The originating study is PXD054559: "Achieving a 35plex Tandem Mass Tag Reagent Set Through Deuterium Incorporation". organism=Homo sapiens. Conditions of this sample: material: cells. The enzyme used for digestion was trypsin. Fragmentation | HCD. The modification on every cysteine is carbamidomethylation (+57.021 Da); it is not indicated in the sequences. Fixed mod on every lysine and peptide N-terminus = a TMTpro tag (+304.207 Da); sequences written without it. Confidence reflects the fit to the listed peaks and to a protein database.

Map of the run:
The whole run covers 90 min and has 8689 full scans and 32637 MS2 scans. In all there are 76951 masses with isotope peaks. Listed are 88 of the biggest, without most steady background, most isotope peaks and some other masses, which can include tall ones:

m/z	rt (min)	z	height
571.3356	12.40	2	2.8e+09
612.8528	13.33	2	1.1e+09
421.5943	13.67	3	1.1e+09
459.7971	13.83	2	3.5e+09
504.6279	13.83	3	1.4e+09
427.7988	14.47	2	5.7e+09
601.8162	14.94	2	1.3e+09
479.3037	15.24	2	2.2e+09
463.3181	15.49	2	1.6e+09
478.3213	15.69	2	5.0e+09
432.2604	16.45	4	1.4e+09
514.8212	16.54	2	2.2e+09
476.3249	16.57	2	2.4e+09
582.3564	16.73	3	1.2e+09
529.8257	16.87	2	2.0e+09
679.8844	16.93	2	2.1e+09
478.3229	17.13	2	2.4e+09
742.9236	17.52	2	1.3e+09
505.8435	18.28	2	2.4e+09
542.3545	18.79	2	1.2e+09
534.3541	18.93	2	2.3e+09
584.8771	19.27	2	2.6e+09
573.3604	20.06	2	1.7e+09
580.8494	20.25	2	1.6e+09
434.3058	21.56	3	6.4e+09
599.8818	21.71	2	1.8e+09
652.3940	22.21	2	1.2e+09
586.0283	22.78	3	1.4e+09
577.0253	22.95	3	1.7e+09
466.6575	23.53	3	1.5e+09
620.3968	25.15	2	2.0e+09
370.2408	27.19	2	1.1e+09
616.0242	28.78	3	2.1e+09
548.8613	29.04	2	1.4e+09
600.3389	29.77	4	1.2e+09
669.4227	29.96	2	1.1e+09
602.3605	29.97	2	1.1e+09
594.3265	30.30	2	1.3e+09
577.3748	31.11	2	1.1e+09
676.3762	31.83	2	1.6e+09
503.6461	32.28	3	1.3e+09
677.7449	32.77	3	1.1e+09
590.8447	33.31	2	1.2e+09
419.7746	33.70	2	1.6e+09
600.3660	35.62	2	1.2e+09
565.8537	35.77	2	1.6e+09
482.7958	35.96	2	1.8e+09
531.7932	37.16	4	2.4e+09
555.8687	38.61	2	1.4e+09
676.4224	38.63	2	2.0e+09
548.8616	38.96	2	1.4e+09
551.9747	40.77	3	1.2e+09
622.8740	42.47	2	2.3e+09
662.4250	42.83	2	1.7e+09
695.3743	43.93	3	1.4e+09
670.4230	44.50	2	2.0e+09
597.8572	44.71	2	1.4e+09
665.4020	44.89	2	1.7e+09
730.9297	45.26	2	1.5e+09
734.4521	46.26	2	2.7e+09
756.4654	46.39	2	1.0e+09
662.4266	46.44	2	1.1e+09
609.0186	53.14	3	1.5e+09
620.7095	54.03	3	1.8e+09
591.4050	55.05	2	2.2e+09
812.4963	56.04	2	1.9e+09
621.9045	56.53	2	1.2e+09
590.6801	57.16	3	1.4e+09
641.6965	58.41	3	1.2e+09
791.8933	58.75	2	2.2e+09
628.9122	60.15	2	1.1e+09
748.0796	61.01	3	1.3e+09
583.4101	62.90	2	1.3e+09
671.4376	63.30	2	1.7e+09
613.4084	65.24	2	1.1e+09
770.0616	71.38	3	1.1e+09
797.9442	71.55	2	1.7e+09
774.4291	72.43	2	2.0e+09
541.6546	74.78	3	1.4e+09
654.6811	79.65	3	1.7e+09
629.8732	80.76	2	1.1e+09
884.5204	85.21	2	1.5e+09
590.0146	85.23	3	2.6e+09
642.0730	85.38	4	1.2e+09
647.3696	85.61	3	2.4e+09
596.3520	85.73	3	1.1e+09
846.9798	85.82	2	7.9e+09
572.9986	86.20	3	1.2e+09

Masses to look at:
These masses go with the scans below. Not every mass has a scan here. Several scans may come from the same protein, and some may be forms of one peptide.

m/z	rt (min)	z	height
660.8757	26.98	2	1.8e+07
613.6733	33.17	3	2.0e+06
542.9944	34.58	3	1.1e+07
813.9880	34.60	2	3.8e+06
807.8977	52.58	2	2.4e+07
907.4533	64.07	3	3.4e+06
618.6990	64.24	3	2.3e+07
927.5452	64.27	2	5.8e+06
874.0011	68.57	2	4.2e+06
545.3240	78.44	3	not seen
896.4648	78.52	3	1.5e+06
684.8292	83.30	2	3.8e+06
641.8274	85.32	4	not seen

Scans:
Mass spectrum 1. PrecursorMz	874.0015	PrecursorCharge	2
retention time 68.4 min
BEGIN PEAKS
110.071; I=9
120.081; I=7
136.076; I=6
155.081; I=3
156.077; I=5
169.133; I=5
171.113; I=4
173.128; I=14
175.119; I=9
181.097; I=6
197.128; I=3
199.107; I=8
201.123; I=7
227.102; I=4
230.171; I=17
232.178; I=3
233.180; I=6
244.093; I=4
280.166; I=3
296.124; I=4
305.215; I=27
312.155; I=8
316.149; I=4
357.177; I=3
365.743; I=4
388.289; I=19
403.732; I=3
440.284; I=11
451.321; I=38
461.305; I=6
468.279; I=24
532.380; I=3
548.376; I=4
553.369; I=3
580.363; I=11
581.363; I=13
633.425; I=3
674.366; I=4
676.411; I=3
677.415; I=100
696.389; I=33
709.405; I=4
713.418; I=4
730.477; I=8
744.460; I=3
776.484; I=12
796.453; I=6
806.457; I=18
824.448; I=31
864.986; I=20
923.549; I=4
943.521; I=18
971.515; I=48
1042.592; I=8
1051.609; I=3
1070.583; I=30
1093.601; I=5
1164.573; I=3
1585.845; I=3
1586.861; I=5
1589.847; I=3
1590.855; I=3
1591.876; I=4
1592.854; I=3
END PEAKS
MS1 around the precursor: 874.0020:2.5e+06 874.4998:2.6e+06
Best candidate: YLDQFVPEK 99%
Source protein: Poly(ADP-ribose) glycohydrolase (PARG, Q86W56)
Fragment assignments:
120.081	imm(F)
136.076	imm(Y)
169.133	int VP-CO
197.128	int VP
199.107	int PE-CO
227.102	int PE
244.093	int DQ
305.215	whole tag
357.177	int LDQ
440.284	a1
451.321	y1
468.279	b1
553.369	a2
580.363	y2
581.363	b2
677.415	y3
696.389	b3
776.484	y4
796.453	a4
824.448	b4
864.986	precursor-H2O²⁺
923.549	y5
943.521	a5
971.515	b5
1042.592	a6
1051.609	y6
1070.583	b6

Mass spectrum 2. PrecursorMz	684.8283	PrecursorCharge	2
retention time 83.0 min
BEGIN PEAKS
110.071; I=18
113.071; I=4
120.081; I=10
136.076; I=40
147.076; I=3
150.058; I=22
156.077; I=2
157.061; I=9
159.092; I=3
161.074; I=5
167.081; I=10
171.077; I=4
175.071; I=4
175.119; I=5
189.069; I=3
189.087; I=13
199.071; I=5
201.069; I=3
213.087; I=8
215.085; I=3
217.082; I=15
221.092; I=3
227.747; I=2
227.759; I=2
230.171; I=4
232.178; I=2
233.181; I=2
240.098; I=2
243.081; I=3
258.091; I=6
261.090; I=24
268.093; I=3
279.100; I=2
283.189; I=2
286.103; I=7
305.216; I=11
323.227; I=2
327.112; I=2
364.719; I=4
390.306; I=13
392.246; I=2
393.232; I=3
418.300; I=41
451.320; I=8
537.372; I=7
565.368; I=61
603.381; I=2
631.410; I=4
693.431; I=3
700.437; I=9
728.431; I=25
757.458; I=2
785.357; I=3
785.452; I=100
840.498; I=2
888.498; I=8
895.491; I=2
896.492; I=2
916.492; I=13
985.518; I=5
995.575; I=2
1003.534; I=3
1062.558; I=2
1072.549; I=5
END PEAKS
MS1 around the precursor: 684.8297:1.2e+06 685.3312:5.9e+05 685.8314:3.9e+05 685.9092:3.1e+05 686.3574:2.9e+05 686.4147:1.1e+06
Best candidate: LFYGMSSEM 99%
Source protein: GMP reductase 2 (GMPR2, Q9P2T1)
Fragment assignments:
120.081	imm(F)
136.076	imm(Y)
147.076	int SS-CO
150.058	y1
157.061	int SS-H2O
161.074	int GM-CO
175.071	int SS
189.069	int GM
189.087	int SE-CO
199.071	int SE-H2O
217.082	int SE
221.092	int YG
261.090	y2-H2O
279.100	y2
305.216	whole tag
390.306	a1
418.300	b1
537.372	a2
565.368	b2
700.437	a3
728.431	b3
757.458	a4
785.452	b4
888.498	a5
916.492	b5
985.518	b6-H2O
1003.534	b6
1072.549	b7-H2O

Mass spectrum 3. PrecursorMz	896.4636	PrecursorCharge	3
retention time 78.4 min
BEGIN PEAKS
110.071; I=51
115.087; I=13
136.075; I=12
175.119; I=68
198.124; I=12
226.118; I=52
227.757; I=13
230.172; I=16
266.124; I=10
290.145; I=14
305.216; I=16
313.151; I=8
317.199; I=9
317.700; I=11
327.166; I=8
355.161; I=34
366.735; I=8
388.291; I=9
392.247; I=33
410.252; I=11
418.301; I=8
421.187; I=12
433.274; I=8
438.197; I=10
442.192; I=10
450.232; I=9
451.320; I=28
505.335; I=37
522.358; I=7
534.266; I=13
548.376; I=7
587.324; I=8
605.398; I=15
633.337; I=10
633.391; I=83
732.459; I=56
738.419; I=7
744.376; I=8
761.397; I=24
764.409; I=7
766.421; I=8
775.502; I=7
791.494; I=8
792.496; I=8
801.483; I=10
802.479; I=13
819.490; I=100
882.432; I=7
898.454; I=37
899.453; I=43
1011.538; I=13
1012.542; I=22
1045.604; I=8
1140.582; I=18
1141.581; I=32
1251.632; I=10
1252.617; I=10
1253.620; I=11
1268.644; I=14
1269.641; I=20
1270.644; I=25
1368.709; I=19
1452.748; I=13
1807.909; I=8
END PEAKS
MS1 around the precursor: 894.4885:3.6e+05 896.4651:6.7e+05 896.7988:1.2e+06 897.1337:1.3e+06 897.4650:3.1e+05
Best candidate: SLQVSPQEM(ox)VQEIHQVLMDR 99%
Source protein: Clustered mitochondria protein homolog (CLUH, O75153)
Fragment assignments:
110.071	imm(H)
175.119	y1
198.124	int PQ-CO
226.118	int PQ
266.124	int HQ
290.145	y2
305.216	whole tag
313.151	int SPQ
355.161	int PQE
392.247	b1
421.187	y3
442.192	int SPQE
505.335	b2
534.266	y4
605.398	a3
633.337	y5
633.391	b3
732.459	b4
744.376	y6-NH3
761.397	y6
791.494	a5
792.496	a5 13C
801.483	b5-H2O
819.490	b5
898.454	y7
1011.538	y8
1140.582	y9
1268.644	y10
1269.641	y10 13C
1270.644	y10 13C2

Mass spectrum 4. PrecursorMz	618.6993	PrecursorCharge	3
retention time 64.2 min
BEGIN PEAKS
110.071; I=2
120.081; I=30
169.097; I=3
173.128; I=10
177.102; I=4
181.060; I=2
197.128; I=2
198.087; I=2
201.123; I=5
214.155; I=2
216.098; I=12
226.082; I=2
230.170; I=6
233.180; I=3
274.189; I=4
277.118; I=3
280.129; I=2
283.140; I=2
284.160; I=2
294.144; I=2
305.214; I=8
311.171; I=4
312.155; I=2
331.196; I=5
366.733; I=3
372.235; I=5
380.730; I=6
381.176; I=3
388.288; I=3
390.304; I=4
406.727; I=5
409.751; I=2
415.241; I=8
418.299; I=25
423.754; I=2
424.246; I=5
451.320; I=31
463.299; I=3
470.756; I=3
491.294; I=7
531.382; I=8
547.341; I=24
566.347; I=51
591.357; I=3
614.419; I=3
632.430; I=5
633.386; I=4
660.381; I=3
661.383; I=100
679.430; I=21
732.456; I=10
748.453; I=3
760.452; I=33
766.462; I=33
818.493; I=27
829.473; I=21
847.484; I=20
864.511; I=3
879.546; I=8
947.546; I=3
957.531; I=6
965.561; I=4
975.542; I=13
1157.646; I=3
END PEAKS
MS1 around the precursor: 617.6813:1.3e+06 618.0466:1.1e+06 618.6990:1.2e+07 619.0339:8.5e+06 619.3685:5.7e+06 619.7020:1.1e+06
Best candidate: LENVSQLSLDK 99%
Source protein: Poly(ADP-ribose) glycohydrolase (PARG, Q86W56)
Fragment assignments:
173.128	int LS-CO
198.087	int SQ-H2O
201.123	int LS
216.098	int SQ
305.214	whole tag
390.304	a1
418.299	b1
451.320	y1
547.341	b2
566.347	y2
633.386	a3
661.383	b3
679.430	y3
732.456	a4
748.453	y4-H2O
760.452	b4
766.462	y4
829.473	b5-H2O
847.484	b5
879.546	y5
947.546	a6
957.531	b6-H2O
975.542	b6
1157.646	b8-H2O

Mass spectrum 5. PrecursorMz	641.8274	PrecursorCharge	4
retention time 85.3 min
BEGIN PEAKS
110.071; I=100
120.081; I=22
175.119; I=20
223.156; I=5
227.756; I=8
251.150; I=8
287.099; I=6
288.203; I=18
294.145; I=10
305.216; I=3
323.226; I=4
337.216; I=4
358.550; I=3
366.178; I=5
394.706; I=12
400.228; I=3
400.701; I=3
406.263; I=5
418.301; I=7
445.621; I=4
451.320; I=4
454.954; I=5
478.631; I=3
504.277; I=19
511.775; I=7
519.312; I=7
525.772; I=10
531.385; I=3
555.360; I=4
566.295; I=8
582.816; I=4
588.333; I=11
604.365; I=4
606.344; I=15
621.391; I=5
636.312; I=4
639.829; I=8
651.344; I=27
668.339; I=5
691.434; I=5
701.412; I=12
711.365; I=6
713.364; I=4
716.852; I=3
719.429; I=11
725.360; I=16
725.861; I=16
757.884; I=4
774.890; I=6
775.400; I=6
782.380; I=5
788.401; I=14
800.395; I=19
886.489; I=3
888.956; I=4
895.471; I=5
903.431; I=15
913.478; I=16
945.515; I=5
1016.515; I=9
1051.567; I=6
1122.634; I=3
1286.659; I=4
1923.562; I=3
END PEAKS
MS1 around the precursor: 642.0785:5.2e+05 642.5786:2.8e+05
Best candidate: TCFSLHLDGNVLDHFSELR 99%
Source protein: Clustered mitochondria protein homolog (CLUH, O75153)
Fragment assignments:
110.071	imm(H)
120.081	imm(F)
175.119	y1
223.156	int LH-CO
251.150	int LH
287.099	int DGN
288.203	y2
305.216	whole tag
366.178	int HLD
394.706	y6²⁺
406.263	b1
504.277	y4
525.772	b6²⁺
566.295	b2
639.829	b8²⁺
651.344	y5
668.339	b9²⁺
713.364	b3
716.852	b10-NH3²⁺
725.360	b10²⁺
725.861	b10²⁺ 13C
757.884	y13²⁺
774.890	b11²⁺
782.380	b4-H2O
788.401	y6
800.395	b4
888.956	b13²⁺
895.471	b5-H2O
903.431	y7
913.478	b5
1016.515	y8
1286.659	y11

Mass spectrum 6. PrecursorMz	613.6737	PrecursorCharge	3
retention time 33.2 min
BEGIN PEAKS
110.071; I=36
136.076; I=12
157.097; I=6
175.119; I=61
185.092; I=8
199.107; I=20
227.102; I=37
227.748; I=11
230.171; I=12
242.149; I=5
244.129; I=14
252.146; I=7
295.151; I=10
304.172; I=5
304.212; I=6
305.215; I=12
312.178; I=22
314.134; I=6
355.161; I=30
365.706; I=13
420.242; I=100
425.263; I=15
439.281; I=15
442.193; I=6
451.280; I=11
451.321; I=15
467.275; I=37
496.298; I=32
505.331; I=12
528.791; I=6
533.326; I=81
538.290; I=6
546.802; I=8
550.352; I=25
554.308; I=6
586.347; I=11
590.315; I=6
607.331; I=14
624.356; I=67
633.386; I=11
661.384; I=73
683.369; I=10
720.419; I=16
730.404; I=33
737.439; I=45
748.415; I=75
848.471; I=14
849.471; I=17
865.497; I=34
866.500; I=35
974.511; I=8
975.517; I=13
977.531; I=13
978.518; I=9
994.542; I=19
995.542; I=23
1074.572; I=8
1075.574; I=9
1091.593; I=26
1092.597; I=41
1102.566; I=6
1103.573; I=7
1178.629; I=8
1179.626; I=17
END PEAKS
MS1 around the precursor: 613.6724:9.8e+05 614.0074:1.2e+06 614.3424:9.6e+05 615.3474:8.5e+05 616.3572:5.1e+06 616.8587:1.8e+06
Best candidate: DIQSPEQIQALHR 99%
Source protein: Transcription regulator protein BACH2 (BACH2, Q9BYV9)
Fragment assignments:
110.071	imm(H)
157.097	int SP-CO
175.119	y1
185.092	int SP
199.107	int PE-CO
227.102	int PE
242.149	int IQ
295.151	y2-NH3
304.172	y5-NH3²⁺
305.215	whole tag
312.178	y2
314.134	int SPE
355.161	int PEQ
420.242	b1
425.263	y3
442.193	int QSPE
496.298	y4
505.331	a2
533.326	b2
607.331	y5-NH3
624.356	y5
633.386	a3
661.384	b3
720.419	y6-NH3
730.404	b4-H2O
737.439	y6
748.415	b4
848.471	y7-NH3
865.497	y7
866.500	y7 13C
974.511	b6
994.542	y8
995.542	y8 13C
1074.572	y9-NH3
1075.574	y9-NH3 13C
1091.593	y9
1102.566	b7
1103.573	b7 13C
1178.629	y10

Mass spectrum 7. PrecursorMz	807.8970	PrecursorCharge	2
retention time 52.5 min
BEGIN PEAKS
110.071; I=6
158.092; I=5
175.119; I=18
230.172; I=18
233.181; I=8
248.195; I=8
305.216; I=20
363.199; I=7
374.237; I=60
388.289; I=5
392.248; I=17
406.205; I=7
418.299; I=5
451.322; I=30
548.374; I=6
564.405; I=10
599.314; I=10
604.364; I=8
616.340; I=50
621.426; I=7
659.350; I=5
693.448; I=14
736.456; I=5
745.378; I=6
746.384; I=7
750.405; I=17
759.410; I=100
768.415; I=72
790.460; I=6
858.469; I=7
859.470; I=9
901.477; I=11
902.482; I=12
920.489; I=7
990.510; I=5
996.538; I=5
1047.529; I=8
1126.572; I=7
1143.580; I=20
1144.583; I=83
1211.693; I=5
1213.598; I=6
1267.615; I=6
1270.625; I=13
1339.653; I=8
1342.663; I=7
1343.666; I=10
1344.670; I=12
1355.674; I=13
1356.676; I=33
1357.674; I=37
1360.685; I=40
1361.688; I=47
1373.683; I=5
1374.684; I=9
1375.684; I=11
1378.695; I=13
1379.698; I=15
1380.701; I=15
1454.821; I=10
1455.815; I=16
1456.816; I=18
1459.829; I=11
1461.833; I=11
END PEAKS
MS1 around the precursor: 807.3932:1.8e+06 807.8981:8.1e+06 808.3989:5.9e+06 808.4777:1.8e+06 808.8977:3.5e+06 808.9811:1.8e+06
Best candidate: no reliable match

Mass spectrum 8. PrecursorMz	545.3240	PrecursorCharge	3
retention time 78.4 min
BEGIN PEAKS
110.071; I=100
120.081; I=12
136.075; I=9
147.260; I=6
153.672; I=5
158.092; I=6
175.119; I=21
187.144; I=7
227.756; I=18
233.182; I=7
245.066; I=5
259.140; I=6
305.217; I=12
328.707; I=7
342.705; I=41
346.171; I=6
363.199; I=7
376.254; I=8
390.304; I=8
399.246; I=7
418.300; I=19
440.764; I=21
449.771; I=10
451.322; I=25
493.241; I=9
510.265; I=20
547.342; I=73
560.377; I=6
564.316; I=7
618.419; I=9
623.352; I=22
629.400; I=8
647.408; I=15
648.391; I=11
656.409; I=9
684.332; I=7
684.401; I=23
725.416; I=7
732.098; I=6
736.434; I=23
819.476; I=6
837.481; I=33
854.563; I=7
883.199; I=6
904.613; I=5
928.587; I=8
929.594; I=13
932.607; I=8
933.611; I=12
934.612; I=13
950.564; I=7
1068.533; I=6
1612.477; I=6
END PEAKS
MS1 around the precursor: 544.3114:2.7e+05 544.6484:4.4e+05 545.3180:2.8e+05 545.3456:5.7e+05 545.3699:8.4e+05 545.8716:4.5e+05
Best candidate: LEHLTLIFSTR 99%
Source protein: Phosphatidylinositol N-acetylglucosaminyltransferase subunit Q (PIGQ, Q9BRB3)
Fragment assignments:
110.071	imm(H)
120.081	imm(F)
158.092	y1-NH3
175.119	y1
259.140	y2-NH3
305.217	whole tag
342.705	b3²⁺
346.171	y3-NH3
363.199	y3
390.304	a1
399.246	b4²⁺
418.300	b1
440.764	b5-H2O²⁺
449.771	b5²⁺
493.241	y4-NH3
510.265	y4
547.342	b2
623.352	y5
656.409	a3
684.401	b3
736.434	y6
819.476	y7-H2O
837.481	y7
950.564	y8

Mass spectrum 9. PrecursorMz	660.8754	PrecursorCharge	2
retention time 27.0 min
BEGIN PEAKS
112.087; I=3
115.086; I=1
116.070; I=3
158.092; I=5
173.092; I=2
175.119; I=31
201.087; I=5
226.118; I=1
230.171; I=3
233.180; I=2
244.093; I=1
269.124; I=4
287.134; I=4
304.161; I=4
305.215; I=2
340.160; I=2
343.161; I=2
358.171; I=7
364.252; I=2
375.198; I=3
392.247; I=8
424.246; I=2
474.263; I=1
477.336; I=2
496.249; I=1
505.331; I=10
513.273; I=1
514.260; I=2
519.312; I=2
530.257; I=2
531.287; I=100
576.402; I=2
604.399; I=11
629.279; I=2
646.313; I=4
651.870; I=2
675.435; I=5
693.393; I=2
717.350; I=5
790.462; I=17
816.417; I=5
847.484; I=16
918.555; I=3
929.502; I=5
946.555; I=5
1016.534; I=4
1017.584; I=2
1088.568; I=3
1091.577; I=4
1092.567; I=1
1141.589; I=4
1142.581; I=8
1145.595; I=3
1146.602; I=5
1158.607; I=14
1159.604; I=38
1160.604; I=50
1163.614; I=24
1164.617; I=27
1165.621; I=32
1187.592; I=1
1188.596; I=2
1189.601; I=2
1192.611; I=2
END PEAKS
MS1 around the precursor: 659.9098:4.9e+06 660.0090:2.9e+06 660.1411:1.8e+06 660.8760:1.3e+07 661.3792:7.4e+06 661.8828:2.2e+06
Best candidate: SLVADGVAER 99%
Source protein: InaD-like protein (PATJ, Q8NI35)
Fragment assignments:
112.087	imm(R-NH3)
158.092	y1-NH3
173.092	int AE-CO
175.119	y1
201.087	int AE
244.093	int ADG
287.134	y2-NH3
304.161	y2
305.215	whole tag
343.161	int VADG
358.171	y3-NH3
364.252	a1
375.198	y3
392.247	b1
474.263	y4
477.336	a2
505.331	b2
513.273	y5-H2O
514.260	y5-NH3
531.287	y5
576.402	a3
604.399	b3
646.313	y6
651.870	precursor-H2O²⁺
675.435	b4
717.350	y7
790.462	b5
816.417	y8
847.484	b6
918.555	a7
929.502	y9
946.555	b7
1017.584	b8

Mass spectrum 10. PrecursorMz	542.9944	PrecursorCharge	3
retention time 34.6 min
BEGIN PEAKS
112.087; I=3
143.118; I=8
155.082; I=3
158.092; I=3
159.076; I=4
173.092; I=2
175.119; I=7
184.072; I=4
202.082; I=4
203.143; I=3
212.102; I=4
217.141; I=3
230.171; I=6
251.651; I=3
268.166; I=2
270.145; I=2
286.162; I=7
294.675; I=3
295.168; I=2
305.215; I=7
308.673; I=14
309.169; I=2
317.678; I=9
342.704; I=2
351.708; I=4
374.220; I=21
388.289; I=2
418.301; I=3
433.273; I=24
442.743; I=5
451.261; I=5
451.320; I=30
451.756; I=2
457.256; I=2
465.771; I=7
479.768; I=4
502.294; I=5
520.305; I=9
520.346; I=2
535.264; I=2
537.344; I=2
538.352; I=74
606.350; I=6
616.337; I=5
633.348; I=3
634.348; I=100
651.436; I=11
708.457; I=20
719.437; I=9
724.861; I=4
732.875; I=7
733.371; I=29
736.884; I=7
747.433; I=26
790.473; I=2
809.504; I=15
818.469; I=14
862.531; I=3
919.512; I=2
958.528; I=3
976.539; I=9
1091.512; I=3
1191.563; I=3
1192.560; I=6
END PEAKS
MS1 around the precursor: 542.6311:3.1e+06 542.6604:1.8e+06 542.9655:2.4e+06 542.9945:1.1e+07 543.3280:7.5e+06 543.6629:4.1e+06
Best candidate: QSNLATGLSK 99%
Source protein: SH3 domain-containing protein 19 (SH3D19, Q5HYK7)
Fragment assignments:
155.082	int AT-H2O
159.076	int TG
173.092	int AT
184.072	int SN-H2O
202.082	int SN
305.215	whole tag
433.273	b1
451.320	y1
502.294	b2-H2O
520.305	b2
520.346	y2-H2O
538.352	y2
606.350	a3
616.337	b3-H2O
634.348	b3
651.436	y3
708.457	y4
719.437	a4
747.433	b4
790.473	a5
809.504	y5
818.469	b5
862.531	y6-H2O
919.512	b6
958.528	b7-H2O
976.539	b7

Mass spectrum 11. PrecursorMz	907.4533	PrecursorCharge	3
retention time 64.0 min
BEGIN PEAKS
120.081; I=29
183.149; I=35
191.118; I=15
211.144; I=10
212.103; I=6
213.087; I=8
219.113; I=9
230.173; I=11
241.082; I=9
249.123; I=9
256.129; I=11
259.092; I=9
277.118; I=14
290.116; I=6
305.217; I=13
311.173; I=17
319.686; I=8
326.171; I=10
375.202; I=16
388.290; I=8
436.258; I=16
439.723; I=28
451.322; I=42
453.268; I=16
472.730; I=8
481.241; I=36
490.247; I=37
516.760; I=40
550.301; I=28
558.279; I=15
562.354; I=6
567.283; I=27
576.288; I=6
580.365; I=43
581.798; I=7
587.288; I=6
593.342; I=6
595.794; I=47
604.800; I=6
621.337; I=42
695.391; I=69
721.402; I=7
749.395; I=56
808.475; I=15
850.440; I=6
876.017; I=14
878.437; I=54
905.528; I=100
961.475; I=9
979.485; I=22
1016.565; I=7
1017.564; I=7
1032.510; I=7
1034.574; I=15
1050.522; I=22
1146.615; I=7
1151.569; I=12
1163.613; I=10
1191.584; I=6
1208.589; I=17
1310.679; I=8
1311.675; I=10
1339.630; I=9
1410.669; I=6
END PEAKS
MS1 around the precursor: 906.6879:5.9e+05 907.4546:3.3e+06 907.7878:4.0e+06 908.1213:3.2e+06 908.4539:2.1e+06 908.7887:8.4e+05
Best candidate: MNAQETATGMAFEEPIDEK 99%
Source protein: 17S U2 SnRNP complex component HTATSF1 (HTATSF1, O43719)
Fragment assignments:
120.081	imm(F)
183.149	int PI-CO
191.118	int AF-CO
211.144	int PI
219.113	int AF
241.082	int EE-H2O
249.123	int FE-CO
259.092	int EE
277.118	int FE
290.116	int TGM
305.217	whole tag
326.171	int PID
436.258	b1
451.322	y1
453.268	y5²⁺
550.301	b2
562.354	y2-H2O
580.365	y2
593.342	a3
621.337	b3
695.391	y3
721.402	a4
749.395	b4
808.475	y4
850.440	a5
878.437	b5
905.528	y5
961.475	b6-H2O
979.485	b6
1016.565	y6-H2O
1017.564	y6-H2O 13C
1032.510	b7-H2O
1034.574	y6
1050.522	b7
1151.569	b8
1163.613	y7
1208.589	b9
1310.679	y8
1311.675	y8 13C
1339.630	b10
1410.669	b11

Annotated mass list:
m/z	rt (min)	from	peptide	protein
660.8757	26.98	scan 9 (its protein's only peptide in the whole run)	SLVADGVAER	PATJ (rests on one peptide)
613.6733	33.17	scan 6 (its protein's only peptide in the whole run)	DIQSPEQIQALHR	BACH2 (rests on one peptide)
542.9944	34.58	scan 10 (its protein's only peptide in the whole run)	QSNLATGLSK	SH3D19 (rests on one peptide)
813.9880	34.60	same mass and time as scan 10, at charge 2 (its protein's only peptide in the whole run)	QSNLATGLSK	SH3D19 (rests on one peptide)
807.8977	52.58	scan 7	unassigned	-
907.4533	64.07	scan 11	MNAQETATGMAFEEPIDEK	HTATSF1
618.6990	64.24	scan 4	LENVSQLSLDK	PARG
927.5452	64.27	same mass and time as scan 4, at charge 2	LENVSQLSLDK	PARG
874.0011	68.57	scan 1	YLDQFVPEK	PARG
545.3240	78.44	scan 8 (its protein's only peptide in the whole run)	LEHLTLIFSTR	PIGQ (rests on one peptide)
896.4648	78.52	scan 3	SLQVSPQEM(ox)VQEIHQVLMDR	CLUH
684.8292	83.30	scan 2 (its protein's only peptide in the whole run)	LFYGMSSEM	GMPR2 (rests on one peptide)
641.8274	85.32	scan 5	TCFSLHLDGNVLDHFSELR	CLUH

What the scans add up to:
- Scans 1 and 4: 2 peptides of Poly(ADP-ribose) glycohydrolase (PARG, Q86W56). These scans cover residues 126-136 and 832-840 of its 976 residues.
- Scans 3 and 5: 2 peptides of Clustered mitochondria protein homolog (CLUH, O75153). These scans cover residues 61-80 and 87-105 of its 1309 residues.